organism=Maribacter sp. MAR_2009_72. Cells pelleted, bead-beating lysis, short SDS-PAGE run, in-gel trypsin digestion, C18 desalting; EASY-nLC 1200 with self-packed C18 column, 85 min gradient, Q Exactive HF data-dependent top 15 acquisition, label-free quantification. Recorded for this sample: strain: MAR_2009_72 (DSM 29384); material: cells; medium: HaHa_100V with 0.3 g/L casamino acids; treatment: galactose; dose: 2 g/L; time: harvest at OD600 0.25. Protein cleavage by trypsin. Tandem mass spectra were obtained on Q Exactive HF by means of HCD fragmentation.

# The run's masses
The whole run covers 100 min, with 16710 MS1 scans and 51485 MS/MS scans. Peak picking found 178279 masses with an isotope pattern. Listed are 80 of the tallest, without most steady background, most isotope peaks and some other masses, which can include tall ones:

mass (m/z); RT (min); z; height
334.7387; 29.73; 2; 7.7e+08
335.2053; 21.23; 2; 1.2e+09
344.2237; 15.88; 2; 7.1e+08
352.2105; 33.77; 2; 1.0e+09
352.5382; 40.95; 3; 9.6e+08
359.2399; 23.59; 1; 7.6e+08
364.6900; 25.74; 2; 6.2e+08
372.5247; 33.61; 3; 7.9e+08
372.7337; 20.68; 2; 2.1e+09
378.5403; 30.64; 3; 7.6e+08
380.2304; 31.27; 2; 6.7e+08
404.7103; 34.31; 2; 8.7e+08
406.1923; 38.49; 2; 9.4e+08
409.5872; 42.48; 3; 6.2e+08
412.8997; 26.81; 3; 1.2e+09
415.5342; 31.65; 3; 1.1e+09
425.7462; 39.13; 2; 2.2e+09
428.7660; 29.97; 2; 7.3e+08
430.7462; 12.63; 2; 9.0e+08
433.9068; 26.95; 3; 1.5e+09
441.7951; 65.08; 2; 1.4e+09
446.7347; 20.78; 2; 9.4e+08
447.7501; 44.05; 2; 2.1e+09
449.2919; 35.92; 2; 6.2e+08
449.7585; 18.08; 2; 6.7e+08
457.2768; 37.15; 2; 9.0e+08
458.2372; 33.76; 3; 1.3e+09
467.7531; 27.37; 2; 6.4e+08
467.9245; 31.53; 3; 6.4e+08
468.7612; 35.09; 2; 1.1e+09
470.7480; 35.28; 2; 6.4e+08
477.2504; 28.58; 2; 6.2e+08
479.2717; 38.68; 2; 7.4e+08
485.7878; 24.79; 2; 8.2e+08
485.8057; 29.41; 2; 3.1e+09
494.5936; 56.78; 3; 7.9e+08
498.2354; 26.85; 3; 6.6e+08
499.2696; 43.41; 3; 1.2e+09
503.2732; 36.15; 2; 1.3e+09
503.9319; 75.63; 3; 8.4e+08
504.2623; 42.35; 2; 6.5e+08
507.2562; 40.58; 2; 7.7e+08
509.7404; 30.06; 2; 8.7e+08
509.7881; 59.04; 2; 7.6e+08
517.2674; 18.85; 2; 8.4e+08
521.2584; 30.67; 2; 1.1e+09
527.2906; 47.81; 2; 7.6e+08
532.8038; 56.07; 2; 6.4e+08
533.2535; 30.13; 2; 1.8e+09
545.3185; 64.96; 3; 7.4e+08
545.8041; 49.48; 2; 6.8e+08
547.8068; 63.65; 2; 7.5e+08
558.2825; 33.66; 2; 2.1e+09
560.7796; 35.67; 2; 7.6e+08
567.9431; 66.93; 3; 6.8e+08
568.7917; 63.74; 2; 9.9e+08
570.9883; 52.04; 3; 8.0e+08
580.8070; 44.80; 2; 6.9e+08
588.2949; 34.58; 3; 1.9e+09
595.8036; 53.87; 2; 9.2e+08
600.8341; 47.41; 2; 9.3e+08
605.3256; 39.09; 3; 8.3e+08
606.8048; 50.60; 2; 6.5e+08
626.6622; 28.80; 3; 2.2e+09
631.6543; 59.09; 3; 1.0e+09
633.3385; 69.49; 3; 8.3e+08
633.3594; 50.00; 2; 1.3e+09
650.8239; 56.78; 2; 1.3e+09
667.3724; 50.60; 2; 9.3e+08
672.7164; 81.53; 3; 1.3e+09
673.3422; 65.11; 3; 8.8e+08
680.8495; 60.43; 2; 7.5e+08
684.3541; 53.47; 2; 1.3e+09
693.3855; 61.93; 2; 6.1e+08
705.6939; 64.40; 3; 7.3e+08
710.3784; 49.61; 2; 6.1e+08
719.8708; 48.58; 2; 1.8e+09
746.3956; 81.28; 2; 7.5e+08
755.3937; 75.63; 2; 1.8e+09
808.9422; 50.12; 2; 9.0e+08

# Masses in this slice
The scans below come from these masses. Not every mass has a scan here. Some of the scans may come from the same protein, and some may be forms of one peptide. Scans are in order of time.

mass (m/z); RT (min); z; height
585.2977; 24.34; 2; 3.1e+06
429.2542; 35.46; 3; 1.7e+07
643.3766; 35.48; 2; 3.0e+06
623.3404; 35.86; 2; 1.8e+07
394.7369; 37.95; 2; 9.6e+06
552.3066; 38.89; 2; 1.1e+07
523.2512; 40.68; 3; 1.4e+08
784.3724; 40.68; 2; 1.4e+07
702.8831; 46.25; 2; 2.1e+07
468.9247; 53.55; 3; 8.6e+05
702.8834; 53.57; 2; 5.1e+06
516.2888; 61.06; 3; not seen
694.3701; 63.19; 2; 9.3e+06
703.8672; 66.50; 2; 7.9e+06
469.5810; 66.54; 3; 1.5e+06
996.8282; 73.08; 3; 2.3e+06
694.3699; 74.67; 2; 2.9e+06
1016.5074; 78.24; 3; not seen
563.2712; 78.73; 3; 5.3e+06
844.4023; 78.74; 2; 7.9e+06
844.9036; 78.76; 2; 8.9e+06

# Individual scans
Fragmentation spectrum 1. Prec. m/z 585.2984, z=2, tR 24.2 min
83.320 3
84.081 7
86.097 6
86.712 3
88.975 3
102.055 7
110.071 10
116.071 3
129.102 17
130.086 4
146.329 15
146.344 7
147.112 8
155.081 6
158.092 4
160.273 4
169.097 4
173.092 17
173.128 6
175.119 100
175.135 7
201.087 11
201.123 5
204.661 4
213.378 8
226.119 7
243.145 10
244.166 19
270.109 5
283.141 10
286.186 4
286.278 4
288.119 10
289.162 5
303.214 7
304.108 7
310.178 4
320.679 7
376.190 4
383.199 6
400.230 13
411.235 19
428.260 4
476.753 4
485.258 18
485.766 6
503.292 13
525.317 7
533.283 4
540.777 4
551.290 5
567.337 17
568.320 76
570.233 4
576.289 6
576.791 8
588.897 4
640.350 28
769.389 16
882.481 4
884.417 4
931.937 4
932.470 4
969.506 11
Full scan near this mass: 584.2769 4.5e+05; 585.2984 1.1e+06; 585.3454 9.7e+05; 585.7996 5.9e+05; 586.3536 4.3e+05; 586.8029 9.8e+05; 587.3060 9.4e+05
Sequence: AESLEHTLNR (0.99)
Annotated peaks: 86.097 imm L/I; 102.055 imm E; 110.071 imm H; 158.092 y1-NH3; 173.092 a2; 173.128 internal SL-CO; 175.119 y1; 201.087 b2; 201.123 internal SL; 270.109 b3-H2O; 288.119 b3; 289.162 y2; 320.679 y5++; 376.190 y6-H2O++; 383.199 b4-H2O; 476.753 y8-NH3++; 485.258 y8++; 503.292 y4; 540.777 y9-H2O++; 576.289 p-H2O++; 576.791 p-NH3++; 640.350 y5; 769.389 y6; 882.481 y7; 969.506 y8

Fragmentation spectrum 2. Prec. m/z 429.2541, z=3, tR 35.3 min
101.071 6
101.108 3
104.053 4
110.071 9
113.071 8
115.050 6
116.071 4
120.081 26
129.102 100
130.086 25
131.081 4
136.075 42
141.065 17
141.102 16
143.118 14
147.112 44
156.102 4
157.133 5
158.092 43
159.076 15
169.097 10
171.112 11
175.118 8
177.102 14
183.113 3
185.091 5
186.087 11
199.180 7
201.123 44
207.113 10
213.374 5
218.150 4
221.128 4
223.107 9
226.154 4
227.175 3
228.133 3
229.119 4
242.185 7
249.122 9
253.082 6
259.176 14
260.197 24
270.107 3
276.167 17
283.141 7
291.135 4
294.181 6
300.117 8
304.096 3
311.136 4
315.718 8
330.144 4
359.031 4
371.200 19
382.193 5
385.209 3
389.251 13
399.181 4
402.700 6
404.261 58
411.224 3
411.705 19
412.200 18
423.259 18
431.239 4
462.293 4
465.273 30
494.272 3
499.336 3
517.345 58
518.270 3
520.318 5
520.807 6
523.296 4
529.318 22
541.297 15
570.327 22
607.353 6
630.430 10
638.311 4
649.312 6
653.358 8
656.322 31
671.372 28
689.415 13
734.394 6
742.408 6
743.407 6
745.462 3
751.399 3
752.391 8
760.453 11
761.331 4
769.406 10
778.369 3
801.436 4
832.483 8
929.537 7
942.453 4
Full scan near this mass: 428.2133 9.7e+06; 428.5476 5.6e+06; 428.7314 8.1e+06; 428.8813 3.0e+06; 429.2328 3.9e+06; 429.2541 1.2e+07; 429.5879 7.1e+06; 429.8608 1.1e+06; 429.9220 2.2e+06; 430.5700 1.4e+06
Sequence: DIKPSDIITRK (0.99)
Annotated peaks: 101.108 imm K; 129.102 y1-H2O; 130.086 y1-NH3; 147.112 y1; 201.123 a2; 229.119 b2; 259.176 y4++; 300.117 internal PSD; 315.718 y5++; 385.209 b7++; 404.261 y3; 465.273 y8++; 499.336 y4-H2O; 517.345 y4; 520.318 y9-H2O++; 520.807 y9-NH3++; 529.318 y9++; 541.297 b5; 570.327 b10++; 630.430 y5; 638.311 b6-H2O; 656.322 b6; 745.462 y6; 751.399 b7-H2O; 752.391 b7-NH3; 769.406 b7; 832.483 y7; 929.537 y8

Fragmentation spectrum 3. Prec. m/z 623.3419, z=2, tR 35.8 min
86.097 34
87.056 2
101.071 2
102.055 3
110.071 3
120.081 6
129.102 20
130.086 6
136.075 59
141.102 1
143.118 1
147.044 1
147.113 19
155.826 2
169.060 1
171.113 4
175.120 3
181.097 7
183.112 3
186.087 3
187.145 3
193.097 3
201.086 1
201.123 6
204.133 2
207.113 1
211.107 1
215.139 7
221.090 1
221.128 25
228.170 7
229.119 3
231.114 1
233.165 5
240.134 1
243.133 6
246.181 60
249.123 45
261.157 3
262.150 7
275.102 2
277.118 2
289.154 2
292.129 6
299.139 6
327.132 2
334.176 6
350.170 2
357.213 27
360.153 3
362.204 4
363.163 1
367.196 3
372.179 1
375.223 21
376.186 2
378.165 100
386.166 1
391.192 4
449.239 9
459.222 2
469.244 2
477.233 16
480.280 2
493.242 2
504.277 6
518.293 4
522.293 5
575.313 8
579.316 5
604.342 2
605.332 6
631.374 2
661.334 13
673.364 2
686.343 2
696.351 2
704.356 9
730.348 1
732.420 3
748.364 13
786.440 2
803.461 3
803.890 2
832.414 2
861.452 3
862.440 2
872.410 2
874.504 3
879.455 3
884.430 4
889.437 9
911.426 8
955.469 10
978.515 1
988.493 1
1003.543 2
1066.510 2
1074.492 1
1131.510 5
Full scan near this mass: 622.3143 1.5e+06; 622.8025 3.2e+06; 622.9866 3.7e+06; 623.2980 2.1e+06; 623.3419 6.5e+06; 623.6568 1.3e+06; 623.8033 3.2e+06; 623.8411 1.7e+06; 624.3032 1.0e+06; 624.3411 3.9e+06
Sequence: IEEAATISGNLK (0.90)
From: Fucose permease (SAMN05192540_1421, A0A1H4LTG8, Maribacter dokdonensis)
Annotated peaks: 86.097 imm L/I; 87.056 imm N; 102.055 imm E; 129.102 y1-H2O; 130.086 y1-NH3; 147.113 y1; 215.139 a2; 243.133 b2; 357.213 y3-NH3; 372.179 b3; 518.293 y5; 631.374 y6; 732.420 y7; 786.440 y8-NH3; 803.461 y8; 874.504 y9; 1003.543 y10
Apparently also in the isolation window: IGYYSPAMTNK, charge 2, m/z 622.80; its peaks: 171.113 b2; 261.157 y2; 334.176 b3; 362.204 y3; 493.242 y4; 661.334 y6; 748.364 y7; 911.426 y8; 1074.492 y9; 1131.510 y10

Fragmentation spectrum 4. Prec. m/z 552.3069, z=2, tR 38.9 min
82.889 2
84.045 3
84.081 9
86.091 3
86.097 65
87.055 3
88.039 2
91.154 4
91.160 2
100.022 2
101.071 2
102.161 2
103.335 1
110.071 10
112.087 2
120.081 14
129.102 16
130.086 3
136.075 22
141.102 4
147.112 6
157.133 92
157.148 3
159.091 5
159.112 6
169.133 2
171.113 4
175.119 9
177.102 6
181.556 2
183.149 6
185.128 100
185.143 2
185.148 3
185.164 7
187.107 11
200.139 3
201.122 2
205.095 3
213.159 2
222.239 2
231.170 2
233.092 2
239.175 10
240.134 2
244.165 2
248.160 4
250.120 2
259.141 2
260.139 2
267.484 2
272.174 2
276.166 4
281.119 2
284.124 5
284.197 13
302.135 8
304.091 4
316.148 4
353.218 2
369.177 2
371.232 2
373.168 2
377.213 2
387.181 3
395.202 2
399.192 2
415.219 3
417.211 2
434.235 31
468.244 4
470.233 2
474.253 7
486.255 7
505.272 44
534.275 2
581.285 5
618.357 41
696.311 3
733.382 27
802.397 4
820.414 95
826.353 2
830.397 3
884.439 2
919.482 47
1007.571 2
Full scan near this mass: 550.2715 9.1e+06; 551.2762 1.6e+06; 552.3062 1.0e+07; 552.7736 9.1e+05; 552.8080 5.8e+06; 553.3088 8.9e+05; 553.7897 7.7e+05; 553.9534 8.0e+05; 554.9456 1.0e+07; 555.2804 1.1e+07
Sequence: ALVSDIAGTTR (0.95); else AIVSDIAGTTR (0.05)
From: tRNA modification GTPase MnmE (mnmE, A0A1H4QHJ9, Maribacter dokdonensis)
Annotated peaks under the best match: 86.097 imm L/I; 88.039 imm D; 112.087 imm R-NH3; 157.133 a2; 159.112 internal VS-CO; 175.119 y1; 185.128 b2; 185.164 internal LV-CO; 187.107 internal VS; 213.159 internal LV; 259.141 y2-NH3; 276.166 y2; 284.124 internal VSD-H2O; 284.197 b3; 302.135 internal VSD; 316.148 internal SDI; 353.218 b4-H2O; 371.232 b4; 377.213 y3; 415.219 internal LVSD; 417.211 y4-NH3; 434.235 y4; 468.244 b5-H2O; 486.255 b5; 505.272 y5; 618.357 y6; 733.382 y7; 802.397 y8-H2O; 820.414 y8; 919.482 y9

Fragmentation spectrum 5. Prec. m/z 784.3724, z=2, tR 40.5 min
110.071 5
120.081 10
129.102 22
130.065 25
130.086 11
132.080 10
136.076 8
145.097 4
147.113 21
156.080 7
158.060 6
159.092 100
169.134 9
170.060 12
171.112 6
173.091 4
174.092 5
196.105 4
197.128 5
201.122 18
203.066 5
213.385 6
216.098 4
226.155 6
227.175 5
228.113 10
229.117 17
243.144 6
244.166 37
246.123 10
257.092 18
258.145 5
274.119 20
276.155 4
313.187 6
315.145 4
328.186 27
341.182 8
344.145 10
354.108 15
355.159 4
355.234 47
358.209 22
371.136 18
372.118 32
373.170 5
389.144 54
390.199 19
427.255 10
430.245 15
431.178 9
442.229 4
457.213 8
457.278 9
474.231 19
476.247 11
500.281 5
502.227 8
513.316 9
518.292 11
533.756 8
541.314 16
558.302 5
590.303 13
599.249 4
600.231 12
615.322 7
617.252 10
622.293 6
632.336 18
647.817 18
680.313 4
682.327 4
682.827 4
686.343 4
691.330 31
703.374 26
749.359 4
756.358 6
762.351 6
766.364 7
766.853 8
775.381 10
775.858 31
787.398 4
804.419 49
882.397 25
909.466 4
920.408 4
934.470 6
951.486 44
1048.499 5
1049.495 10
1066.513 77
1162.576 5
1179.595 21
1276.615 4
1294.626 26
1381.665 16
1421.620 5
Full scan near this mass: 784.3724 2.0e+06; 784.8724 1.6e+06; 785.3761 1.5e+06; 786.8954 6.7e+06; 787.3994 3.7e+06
Sequence: WSDIDFTANKNEK (0.99)
Annotated peaks: 120.081 imm F; 129.102 y1-H2O; 130.086 y1-NH3; 145.097 internal TA-CO; 147.113 y1; 159.092 imm W; 173.091 internal TA; 201.122 internal DI-CO; 203.066 internal SD; 229.117 internal DI; 243.144 internal NK; 246.123 a2; 258.145 y2-H2O; 274.119 b2; 276.155 y2; 344.145 internal DID; 371.136 b3-H2O; 373.170 y3-NH3; 389.144 b3; 390.199 y3; 431.178 internal SDID; 474.231 a4; 476.247 y8++; 500.281 y4-H2O; 502.227 b4; 518.292 y4; 533.756 y9++; 590.303 y10++; 599.249 b5-H2O; 617.252 b5; 632.336 y5; 647.817 y11++; 682.327 y12-H2O++; 682.827 y12-NH3++; 686.343 y6-NH3; 691.330 y12++; 703.374 y6; 775.858 p-NH3++; 787.398 y7-NH3; 804.419 y7; 934.470 y8-NH3; 951.486 y8; 1048.499 y9-H2O; 1049.495 y9-NH3; 1066.513 y9; 1162.576 y10-NH3; 1179.595 y10; 1276.615 y11-H2O; 1294.626 y11; 1381.665 y12; 1421.620 b12

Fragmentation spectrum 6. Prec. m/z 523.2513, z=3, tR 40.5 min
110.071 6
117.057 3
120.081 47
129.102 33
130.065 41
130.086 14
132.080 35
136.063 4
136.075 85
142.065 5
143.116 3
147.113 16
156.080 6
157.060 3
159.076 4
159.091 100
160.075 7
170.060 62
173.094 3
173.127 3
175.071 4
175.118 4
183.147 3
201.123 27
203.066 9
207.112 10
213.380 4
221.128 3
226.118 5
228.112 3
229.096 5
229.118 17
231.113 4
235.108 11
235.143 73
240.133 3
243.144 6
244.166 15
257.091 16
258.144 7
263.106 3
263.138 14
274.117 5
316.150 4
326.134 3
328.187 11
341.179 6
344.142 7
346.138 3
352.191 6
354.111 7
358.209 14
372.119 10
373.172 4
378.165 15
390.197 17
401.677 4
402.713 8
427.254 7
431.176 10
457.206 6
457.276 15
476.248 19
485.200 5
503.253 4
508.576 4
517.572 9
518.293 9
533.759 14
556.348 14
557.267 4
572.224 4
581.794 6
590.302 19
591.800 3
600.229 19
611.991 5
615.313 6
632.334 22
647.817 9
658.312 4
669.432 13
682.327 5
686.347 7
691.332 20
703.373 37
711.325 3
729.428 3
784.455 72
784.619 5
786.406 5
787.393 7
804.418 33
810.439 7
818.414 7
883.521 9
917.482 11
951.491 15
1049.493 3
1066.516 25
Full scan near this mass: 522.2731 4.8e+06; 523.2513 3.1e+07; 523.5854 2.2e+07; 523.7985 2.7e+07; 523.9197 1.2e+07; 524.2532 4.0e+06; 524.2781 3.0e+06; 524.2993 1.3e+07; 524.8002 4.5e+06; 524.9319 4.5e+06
Same neutral mass as scan 5, at another charge and at about the same time. Recurring here: that scan's y7, y8, y8++, y9, y9++, y10++, y11++ and y12++.
Sequence: WSDIDFTANKNEK (0.99)
Annotated peaks: 120.081 imm F; 129.102 y1-H2O; 130.086 y1-NH3; 147.113 y1; 159.091 imm W; 258.144 y2-H2O; 274.117 b2; 316.150 internal SDI; 344.142 internal DID; 352.191 y6++; 373.172 y3-NH3; 390.197 y3; 402.713 y7++; 431.176 internal SDID; 476.248 y8++; 517.572 p-NH3+++; 518.293 y4; 533.759 y9++; 581.794 y10-NH3++; 590.302 y10++; 615.313 y5-NH3; 632.334 y5; 647.817 y11++; 682.327 y12-H2O++; 686.347 y6-NH3; 691.332 y12++; 703.373 y6; 711.325 b12++; 786.406 y7-H2O; 787.393 y7-NH3; 804.418 y7; 951.491 y8; 1049.493 y9-NH3; 1066.516 y9
Apparently also in the isolation window: YVDLVVNPK, charge 2, m/z 523.80; its peaks: 244.166 y2; 263.138 b2; 358.209 y3; 378.165 b3; 457.276 y4; 556.348 y5; 669.432 y6; 784.455 y7; 883.521 y8

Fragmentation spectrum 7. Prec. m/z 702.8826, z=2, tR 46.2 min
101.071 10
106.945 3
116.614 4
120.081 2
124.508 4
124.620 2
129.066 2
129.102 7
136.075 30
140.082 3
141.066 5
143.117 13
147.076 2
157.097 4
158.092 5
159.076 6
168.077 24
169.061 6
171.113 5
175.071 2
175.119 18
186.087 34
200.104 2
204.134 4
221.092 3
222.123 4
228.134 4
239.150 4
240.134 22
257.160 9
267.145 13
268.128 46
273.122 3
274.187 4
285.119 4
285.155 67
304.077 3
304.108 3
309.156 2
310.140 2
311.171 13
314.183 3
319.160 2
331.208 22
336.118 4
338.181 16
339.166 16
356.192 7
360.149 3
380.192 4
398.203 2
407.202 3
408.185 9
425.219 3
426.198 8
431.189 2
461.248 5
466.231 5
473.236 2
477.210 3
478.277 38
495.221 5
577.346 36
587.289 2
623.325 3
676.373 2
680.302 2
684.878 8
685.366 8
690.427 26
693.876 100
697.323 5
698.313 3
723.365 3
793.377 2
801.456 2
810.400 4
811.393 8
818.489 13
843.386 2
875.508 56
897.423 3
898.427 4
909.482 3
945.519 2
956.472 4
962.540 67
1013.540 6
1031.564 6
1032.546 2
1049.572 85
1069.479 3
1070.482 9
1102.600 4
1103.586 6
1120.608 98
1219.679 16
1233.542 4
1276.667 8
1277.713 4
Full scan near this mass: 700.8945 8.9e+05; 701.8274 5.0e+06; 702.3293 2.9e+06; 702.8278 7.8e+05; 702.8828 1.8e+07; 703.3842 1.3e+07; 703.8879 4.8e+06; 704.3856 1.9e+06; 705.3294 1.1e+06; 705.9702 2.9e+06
Sequence: QGVASSGQIVFGVR (0.99)
Annotated peaks: 101.071 a1; 120.081 imm F; 129.102 internal GV-CO; 141.066 internal AS-H2O; 143.117 internal VA-CO; 147.076 internal SS-CO; 157.097 internal GV; 158.092 a2; 159.076 internal AS; 168.077 b2-H2O; 169.061 b2-NH3; 171.113 internal VA; 175.071 internal SS; 175.119 y1; 186.087 b2; 228.134 internal GVA; 257.160 a3; 267.145 b3-H2O; 268.128 b3-NH3; 274.187 y2; 285.155 b3; 314.183 y3-NH3; 331.208 y3; 338.181 b4-H2O; 339.166 b4-NH3; 356.192 b4; 360.149 internal SSGQ; 426.198 b5-NH3; 461.248 y4-NH3; 478.277 y4; 577.346 y5; 690.427 y6; 693.876 p-H2O++; 697.323 b8-H2O; 698.313 b8-NH3; 801.456 y7-NH3; 811.393 b9-NH3; 818.489 y7; 875.508 y8; 909.482 b10-H2O; 945.519 y9-NH3; 962.540 y9; 1031.564 y10-H2O; 1032.546 y10-NH3; 1049.572 y10; 1102.600 y11-H2O; 1103.586 y11-NH3; 1120.608 y11; 1219.679 y12

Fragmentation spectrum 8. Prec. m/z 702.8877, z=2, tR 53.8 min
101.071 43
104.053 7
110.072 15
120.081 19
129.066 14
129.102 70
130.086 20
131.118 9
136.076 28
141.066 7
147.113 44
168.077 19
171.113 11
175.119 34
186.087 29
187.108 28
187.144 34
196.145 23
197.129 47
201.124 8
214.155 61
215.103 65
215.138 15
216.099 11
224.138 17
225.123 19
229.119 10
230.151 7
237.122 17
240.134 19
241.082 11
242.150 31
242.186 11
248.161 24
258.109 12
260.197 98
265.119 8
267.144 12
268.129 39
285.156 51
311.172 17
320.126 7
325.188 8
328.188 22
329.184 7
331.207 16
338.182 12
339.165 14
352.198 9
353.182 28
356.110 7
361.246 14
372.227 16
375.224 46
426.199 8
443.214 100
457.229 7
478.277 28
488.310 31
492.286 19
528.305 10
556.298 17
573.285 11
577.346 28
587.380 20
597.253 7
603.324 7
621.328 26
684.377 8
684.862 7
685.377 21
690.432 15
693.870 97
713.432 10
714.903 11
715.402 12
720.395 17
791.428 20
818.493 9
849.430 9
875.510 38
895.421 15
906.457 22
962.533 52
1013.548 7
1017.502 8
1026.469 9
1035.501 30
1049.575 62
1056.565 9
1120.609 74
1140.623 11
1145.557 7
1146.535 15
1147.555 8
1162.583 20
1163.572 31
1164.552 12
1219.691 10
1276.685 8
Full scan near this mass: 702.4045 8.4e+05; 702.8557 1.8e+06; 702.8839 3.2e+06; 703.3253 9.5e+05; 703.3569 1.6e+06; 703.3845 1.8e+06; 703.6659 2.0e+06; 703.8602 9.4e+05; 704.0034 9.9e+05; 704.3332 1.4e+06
Same precursor as scan 7, but 8 min later. The peaks in common include that scan's y5, y6, y7, y8, y9, y10, y11 and y12.
Sequence: QGVASSGQIVFGVR (0.90)
Annotated peaks: 101.071 a1; 120.081 imm F; 168.077 b2-H2O; 175.119 y1; 186.087 b2; 267.144 b3-H2O; 268.129 b3-NH3; 285.156 b3; 331.207 y3; 338.182 b4-H2O; 339.165 b4-NH3; 426.199 b5-NH3; 478.277 y4; 577.346 y5; 690.432 y6; 693.870 p-H2O++; 818.493 y7; 875.510 y8; 962.533 y9; 1049.575 y10; 1120.609 y11; 1219.691 y12
Apparently also in the isolation window: QIQEDAVEMLTK, charge 2, m/z 702.86; its peaks: 147.113 y1; 242.150 b2; 248.161 y2; 361.246 y3; 492.286 y4; 621.328 y5; 720.395 y6; 791.428 y7; 906.457 y8; 1035.501 y9

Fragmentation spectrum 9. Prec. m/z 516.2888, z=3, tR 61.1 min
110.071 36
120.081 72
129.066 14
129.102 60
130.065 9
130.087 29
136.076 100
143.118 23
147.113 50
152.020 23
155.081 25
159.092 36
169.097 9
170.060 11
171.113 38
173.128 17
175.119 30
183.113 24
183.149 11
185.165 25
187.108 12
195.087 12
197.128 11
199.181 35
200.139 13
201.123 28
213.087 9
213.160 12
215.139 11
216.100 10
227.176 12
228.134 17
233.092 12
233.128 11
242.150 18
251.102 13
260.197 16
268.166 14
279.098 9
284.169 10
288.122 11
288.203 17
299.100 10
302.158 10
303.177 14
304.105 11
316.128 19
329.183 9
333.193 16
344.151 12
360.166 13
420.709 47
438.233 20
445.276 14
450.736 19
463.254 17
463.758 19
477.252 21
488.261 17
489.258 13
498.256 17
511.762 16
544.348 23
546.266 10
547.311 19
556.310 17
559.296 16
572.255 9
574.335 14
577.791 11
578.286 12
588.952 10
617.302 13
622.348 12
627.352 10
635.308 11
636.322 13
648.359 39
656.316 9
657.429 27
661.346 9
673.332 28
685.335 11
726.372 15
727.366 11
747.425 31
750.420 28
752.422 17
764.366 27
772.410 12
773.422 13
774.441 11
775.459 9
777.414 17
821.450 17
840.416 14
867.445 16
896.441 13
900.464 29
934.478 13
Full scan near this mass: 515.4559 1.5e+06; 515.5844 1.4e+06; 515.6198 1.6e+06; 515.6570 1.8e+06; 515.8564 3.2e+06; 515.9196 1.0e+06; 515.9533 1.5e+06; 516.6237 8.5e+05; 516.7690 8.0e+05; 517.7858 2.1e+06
Sequence: VLEDDLIVTSEAIK with an M+2 precursor (0.90)
Annotated peaks: 129.102 y1-H2O; 130.087 y1-NH3; 147.113 y1; 185.165 a2; 213.160 b2; 260.197 y2; 547.311 y5; 572.255 b5; 648.359 y6; 685.335 b6; 747.425 y7

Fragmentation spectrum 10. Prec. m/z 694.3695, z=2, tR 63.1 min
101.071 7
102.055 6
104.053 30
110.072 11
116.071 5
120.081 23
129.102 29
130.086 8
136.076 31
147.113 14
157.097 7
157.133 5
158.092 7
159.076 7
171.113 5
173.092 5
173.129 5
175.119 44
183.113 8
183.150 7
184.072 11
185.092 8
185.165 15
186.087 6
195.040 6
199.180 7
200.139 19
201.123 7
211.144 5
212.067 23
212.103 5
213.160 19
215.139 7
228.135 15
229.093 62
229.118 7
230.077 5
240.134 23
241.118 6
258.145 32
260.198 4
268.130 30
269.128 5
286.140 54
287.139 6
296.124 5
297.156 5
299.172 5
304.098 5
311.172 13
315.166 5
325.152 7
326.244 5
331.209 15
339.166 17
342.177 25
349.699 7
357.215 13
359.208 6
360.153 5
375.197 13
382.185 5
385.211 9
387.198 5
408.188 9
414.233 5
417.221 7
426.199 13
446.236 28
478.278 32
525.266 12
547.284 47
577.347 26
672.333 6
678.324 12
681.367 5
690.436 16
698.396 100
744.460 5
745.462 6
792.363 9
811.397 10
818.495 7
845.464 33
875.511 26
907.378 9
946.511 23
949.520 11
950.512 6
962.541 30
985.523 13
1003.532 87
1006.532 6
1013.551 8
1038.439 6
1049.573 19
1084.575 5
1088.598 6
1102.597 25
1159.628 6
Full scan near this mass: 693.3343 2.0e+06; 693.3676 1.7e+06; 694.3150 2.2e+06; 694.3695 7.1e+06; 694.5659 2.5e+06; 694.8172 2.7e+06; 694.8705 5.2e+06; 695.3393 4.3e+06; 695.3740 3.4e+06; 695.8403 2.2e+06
Relative to scan 7, the neutral mass is about 17.03 Da lighter. Shared peaks include that scan's y3, y4, y5, y6, y7, y8, y9 and y10. Moved by the same mass: that scan's b3 to 268.130, b4 to 339.166.
Sequence: (pyro)-QGVASSGQIVFGVR (0.99)
Annotated peaks: 101.071 imm Q; 120.081 imm F; 158.092 y1-NH3; 175.119 y1; 228.135 internal GVA; 240.134 a3; 258.145 internal VAS; 268.130 b3; 299.172 internal GQI; 311.172 a4; 315.166 internal GVAS; 331.209 y3; 339.166 b4; 360.153 internal SSGQ; 408.188 b5-H2O; 426.199 b5; 478.278 y4; 577.347 y5; 690.436 y6; 811.397 b9; 818.495 y7; 875.511 y8; 962.541 y9; 1049.573 y10; 1102.597 y11-H2O

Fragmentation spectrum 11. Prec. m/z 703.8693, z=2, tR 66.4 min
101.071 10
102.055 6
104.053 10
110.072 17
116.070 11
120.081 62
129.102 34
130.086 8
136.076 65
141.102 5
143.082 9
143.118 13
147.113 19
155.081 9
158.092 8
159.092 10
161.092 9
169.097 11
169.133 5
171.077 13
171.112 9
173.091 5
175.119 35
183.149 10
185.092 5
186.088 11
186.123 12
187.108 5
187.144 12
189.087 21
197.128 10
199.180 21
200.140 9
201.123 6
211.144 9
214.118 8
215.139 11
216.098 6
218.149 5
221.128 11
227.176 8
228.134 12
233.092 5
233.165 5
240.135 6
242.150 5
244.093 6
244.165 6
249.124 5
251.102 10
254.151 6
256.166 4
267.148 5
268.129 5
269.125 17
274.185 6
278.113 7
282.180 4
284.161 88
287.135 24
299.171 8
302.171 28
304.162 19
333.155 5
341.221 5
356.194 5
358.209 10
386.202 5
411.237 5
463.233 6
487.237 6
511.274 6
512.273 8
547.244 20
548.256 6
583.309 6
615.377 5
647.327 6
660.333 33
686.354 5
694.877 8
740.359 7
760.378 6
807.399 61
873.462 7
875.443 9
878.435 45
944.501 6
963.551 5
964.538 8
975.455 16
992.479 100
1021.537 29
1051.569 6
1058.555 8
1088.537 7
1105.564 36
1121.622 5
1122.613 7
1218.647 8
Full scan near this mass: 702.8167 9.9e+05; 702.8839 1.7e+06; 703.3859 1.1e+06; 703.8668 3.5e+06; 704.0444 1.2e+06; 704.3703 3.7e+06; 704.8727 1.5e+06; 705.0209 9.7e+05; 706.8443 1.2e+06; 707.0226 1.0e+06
Sequence: STLLNAFLNEER (0.99)
From: tRNA modification GTPase MnmE (mnmE, A0A1H4QHJ9, Maribacter dokdonensis)
Annotated peaks: 102.055 imm E; 120.081 imm F; 158.092 y1-NH3; 161.092 a2; 171.077 b2-H2O; 175.119 y1; 186.088 internal NA; 187.144 internal TL-CO; 189.087 b2; 197.128 internal TL-H2O; 199.180 internal LL-CO; 200.140 internal LN-CO; 215.139 internal TL; 216.098 internal NE-CO; 227.176 internal LL; 228.134 internal LN; 244.093 internal NE; 284.161 b3-H2O; 287.135 y2-NH3; 299.171 internal LNA; 302.171 b3; 304.162 y2; 333.155 internal NAF; 341.221 internal LLN; 512.273 b5-NH3; 547.244 y4; 583.309 b6-NH3; 660.333 y5; 807.399 y6; 878.435 y7; 975.455 y8-NH3; 992.479 y8; 1088.537 y9-NH3; 1105.564 y9; 1218.647 y10

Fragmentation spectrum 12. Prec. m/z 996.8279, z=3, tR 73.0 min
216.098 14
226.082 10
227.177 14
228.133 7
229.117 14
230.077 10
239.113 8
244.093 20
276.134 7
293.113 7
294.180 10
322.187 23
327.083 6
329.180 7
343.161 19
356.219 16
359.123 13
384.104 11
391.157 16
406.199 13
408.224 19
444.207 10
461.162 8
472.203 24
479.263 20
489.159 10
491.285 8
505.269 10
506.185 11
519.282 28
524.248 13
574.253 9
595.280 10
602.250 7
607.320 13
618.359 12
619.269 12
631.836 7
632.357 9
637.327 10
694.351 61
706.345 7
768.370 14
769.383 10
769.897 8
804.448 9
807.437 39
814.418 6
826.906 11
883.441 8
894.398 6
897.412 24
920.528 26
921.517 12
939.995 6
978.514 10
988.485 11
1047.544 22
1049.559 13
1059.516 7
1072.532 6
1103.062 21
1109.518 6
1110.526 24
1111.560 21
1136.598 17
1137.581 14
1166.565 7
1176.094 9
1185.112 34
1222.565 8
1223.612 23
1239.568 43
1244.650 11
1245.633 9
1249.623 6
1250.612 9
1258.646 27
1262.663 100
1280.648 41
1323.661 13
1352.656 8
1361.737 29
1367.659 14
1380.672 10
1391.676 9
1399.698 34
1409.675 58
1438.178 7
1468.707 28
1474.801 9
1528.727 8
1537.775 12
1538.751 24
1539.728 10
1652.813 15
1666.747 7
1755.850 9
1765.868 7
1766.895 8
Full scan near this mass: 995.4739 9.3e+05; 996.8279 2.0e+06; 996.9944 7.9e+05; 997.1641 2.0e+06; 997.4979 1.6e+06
Sequence: LDNEFFQTNLLDKEGSSELLSQANFK with an M+1 precursor (0.99)
Annotated peaks: 216.098 internal TN; 226.082 internal NE-H2O; 227.177 internal LL; 228.133 internal NL; 229.117 b2; 230.077 internal DN; 244.093 internal NE; 276.134 internal FQ; 294.180 y2; 329.180 internal TNL; 343.161 b3; 356.219 internal ELL; 408.224 y3; 444.207 a4; 472.203 b4; 479.263 y4; 506.185 internal DNEF; 524.248 internal FFQT; 602.250 b5-NH3; 607.320 y5; 619.269 b5; 694.351 y6; 769.383 y14++; 807.437 y7; 826.906 y15++; 883.441 y16++; 894.398 b7; 920.528 y8; 939.995 y17++; 988.485 y18-NH3++; 1047.544 y19++; 1049.559 y9; 1103.062 y20-NH3++; 1111.560 y20++; 1136.598 y10; 1176.094 y21-H2O++; 1185.112 y21++; 1222.565 b10; 1223.612 y11; 1249.623 y22-H2O++; 1258.646 y22++; 1280.648 y12; 1391.676 y13-H2O; 1409.675 y13; 1537.775 y14; 1652.813 y15; 1765.868 y16

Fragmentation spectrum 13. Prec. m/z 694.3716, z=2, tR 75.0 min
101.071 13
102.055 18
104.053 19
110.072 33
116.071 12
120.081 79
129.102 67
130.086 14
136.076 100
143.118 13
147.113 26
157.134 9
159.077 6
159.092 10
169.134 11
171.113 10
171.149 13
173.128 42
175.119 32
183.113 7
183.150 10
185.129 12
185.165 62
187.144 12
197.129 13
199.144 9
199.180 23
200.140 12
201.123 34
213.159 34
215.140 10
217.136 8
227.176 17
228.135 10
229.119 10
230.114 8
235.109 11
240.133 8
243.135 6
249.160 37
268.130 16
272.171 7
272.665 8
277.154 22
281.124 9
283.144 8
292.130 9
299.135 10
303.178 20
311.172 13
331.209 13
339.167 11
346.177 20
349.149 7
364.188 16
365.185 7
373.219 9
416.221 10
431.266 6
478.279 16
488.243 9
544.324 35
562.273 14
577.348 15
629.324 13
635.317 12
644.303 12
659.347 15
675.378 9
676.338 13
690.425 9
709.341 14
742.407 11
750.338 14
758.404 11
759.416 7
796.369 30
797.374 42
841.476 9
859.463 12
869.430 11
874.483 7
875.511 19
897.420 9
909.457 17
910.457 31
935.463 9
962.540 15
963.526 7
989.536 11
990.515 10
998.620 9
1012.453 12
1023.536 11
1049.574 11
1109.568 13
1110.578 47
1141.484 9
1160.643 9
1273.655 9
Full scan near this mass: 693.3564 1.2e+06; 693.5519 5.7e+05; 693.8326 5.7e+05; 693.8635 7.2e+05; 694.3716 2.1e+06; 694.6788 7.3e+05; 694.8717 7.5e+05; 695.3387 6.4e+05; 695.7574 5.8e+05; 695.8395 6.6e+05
The same precursor as scan 10, but 12 min later. The peaks in common include scan 10's y1, y3, y4, y5, y6, y8, y9 and y10.
Sequence: (pyro)-QGVASSGQIVFGVR (0.99)
Annotated peaks: 101.071 imm Q; 120.081 imm F; 175.119 y1; 240.133 a3; 268.130 b3; 311.172 a4; 331.209 y3; 339.167 b4; 478.279 y4; 577.348 y5; 690.425 y6; 875.511 y8; 910.457 b10; 962.540 y9; 1049.574 y10
Apparently also in the isolation window: IYSLLSFGWSGR, charge 2, m/z 693.37; its peaks: 277.154 b2; 364.188 b3; 562.273 y5; 709.341 y6; 796.369 y7; 909.457 y8; 1109.568 y10

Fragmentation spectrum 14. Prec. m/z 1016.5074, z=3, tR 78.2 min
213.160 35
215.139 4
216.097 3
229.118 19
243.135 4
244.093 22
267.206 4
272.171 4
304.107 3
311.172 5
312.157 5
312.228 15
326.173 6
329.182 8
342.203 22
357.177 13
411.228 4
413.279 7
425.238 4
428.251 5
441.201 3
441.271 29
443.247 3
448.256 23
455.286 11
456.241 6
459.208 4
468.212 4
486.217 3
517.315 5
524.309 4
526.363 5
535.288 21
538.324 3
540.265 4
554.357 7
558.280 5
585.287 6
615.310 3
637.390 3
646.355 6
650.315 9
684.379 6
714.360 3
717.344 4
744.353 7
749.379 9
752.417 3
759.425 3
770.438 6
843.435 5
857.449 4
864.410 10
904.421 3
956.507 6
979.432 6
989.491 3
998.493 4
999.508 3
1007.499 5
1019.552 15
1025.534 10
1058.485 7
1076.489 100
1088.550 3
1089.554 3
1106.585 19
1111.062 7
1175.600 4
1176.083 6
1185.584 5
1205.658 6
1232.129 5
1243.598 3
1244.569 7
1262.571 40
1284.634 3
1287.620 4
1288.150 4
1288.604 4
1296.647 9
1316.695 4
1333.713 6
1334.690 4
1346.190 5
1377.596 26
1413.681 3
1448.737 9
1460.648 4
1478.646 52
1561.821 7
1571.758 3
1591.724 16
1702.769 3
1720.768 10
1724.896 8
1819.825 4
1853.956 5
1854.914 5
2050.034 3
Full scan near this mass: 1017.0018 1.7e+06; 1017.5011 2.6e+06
Sequence: GDALVEIEGNPVEYLDQVSPYLEANKGK (0.99)
Annotated peaks: 216.097 a3; 244.093 b3; 311.172 internal NPV; 326.173 internal PVE; 329.182 a4; 342.203 internal LVE; 357.177 b4; 428.251 a5; 455.286 internal LVEI; 456.241 b5; 517.315 y5; 585.287 b6; 646.355 y6; 717.344 internal PVEYLD; 759.425 y7; 998.493 b10; 1019.552 y9; 1025.534 y18++; 1089.554 y10-NH3; 1106.585 y10; 1111.062 y20++; 1175.600 y21++; 1205.658 y11; 1232.129 y22++; 1287.620 y23-H2O++; 1288.150 y23-NH3++; 1296.647 y23++; 1316.695 y12-NH3; 1333.713 y12; 1346.190 y24++; 1413.681 b26-H2O++; 1448.737 y13; 1561.821 y14; 1724.896 y15; 1853.956 y16; 2050.034 y18

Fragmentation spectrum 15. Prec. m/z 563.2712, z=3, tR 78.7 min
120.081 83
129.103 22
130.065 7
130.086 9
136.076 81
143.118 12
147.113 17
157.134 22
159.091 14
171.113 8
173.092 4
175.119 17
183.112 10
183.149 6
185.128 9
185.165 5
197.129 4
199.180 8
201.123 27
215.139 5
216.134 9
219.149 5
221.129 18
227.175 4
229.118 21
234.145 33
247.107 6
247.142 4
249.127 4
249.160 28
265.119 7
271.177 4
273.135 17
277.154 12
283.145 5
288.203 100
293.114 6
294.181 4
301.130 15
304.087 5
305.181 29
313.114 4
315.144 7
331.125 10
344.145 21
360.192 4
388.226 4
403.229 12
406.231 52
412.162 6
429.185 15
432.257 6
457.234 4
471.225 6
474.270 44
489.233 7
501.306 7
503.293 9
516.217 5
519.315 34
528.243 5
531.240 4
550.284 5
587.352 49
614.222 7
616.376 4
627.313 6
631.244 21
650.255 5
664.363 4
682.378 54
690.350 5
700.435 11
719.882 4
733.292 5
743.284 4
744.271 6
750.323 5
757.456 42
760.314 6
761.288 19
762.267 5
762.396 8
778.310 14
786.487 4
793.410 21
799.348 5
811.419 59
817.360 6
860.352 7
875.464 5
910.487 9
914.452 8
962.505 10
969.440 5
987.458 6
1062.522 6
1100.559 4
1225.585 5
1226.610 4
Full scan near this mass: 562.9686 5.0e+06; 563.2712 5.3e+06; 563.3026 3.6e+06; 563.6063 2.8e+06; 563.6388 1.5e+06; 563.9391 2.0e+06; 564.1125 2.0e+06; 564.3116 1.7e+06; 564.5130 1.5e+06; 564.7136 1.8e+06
Sequence: NWQSDFVEYLTASK (0.99)
From: Histidyl-tRNA synthetase (SAMN05192545_1111, A0ABY0U981, Maribacter dokdonensis)
Annotated peaks: 120.081 imm F; 129.103 y1-H2O; 130.086 y1-NH3; 136.076 imm Y; 147.113 y1; 159.091 imm W; 173.092 internal TA; 197.129 internal LT-H2O; 201.123 internal VE-CO; 215.139 internal LT; 216.134 y2-H2O; 219.149 internal FV-CO; 229.118 internal VE; 234.145 y2; 247.142 internal FV; 249.160 internal YL-CO; 265.119 internal EY-CO; 273.135 a2; 277.154 internal YL; 293.114 internal EY; 301.130 b2; 305.181 y3; 313.114 internal QSD-H2O; 315.144 internal WQ; 331.125 internal QSD; 406.231 y4; 412.162 b3-NH3; 429.185 b3; 501.306 y5-H2O; 516.217 b4; 519.315 y5; 614.222 b5-NH3; 631.244 b5; 664.363 y6-H2O; 682.378 y6; 750.323 a6; 760.314 b6-H2O; 761.288 b6-NH3; 778.310 b6; 793.410 y7-H2O; 811.419 y7; 860.352 b7-NH3; 910.487 y8

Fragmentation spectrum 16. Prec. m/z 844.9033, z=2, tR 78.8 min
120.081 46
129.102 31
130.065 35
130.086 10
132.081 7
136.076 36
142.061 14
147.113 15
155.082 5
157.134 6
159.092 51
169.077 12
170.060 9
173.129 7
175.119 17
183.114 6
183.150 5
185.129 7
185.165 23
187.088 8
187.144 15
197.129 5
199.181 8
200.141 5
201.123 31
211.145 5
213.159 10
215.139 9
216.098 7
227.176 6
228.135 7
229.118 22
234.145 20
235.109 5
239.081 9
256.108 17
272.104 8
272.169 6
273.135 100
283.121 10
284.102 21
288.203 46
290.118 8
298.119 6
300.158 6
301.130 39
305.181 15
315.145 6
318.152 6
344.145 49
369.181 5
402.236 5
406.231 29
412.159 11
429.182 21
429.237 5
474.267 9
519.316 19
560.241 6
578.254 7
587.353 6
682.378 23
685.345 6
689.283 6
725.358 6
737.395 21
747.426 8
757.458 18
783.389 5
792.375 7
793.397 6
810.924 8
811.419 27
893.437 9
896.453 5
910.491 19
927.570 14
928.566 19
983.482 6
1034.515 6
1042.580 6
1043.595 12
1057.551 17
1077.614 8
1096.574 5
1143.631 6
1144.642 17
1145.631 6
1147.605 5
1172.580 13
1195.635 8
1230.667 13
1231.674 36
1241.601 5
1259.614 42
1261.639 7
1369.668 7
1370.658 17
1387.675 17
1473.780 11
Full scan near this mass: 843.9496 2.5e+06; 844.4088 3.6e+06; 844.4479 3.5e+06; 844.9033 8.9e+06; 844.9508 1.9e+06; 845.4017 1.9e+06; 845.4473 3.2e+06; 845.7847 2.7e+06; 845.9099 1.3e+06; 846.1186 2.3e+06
Sequence: NWQSDFVEYLTASK with an M+1 precursor (0.99)
From: Histidyl-tRNA synthetase (SAMN05192545_1111, A0ABY0U981, Maribacter dokdonensis)
Annotated peaks: 120.081 imm F; 129.102 y1-H2O; 130.086 y1-NH3; 136.076 imm Y; 147.113 y1; 159.092 imm W; 187.144 internal LT-CO; 197.129 internal LT-H2O; 201.123 internal VE-CO; 215.139 internal LT; 216.098 internal QS; 229.118 internal VE; 234.145 y2; 273.135 a2; 283.121 b2-H2O; 284.102 b2-NH3; 301.130 b2; 305.181 y3; 315.145 internal WQ; 406.231 y4; 412.159 b3-NH3; 519.316 y5; 682.378 y6; 811.419 y7; 910.491 y8; 1057.551 y9; 1172.580 y10; 1241.601 y11-H2O; 1259.614 y11; 1369.668 y12-H2O; 1370.658 y12-NH3; 1387.675 y12

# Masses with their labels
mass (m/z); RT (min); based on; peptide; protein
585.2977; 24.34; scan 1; AESLEHTLNR; -
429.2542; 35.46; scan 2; DIKPSDIITRK; -
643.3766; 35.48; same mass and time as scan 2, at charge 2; DIKPSDIITRK; -
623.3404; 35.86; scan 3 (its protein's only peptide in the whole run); IEEAATISGNLK; Fucose permease (A0A1H4LTG8) (rests on one peptide)
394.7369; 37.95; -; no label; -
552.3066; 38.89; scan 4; ALVSDIAGTTR; mnmE
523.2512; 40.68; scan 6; WSDIDFTANKNEK; -
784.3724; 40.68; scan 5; WSDIDFTANKNEK; -
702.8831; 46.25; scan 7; QGVASSGQIVFGVR; -
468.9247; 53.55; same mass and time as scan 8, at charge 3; QGVASSGQIVFGVR; -
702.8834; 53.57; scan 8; QGVASSGQIVFGVR; -
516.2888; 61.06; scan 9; VLEDDLIVTSEAIK with an M+2 precursor; -
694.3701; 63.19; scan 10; (pyro)-QGVASSGQIVFGVR; -
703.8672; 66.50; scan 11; STLLNAFLNEER; mnmE
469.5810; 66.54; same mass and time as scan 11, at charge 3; STLLNAFLNEER; mnmE
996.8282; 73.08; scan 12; LDNEFFQTNLLDKEGSSELLSQANFK with an M+1 precursor; -
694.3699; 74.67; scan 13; (pyro)-QGVASSGQIVFGVR; -
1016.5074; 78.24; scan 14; GDALVEIEGNPVEYLDQVSPYLEANKGK; -
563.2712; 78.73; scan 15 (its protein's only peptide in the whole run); NWQSDFVEYLTASK; Histidyl-tRNA synthetase (A0ABY0U981) (rests on one peptide)
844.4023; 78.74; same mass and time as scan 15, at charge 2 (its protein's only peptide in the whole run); NWQSDFVEYLTASK; Histidyl-tRNA synthetase (A0ABY0U981) (rests on one peptide)
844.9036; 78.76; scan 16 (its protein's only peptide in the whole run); NWQSDFVEYLTASK with an M+1 precursor; Histidyl-tRNA synthetase (A0ABY0U981) (rests on one peptide)

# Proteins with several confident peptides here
- Scans 4 and 11: 2 peptides of tRNA modification GTPase MnmE (mnmE, A0A1H4QHJ9, Maribacter dokdonensis). These scans cover residues 235-257 of its 465 residues.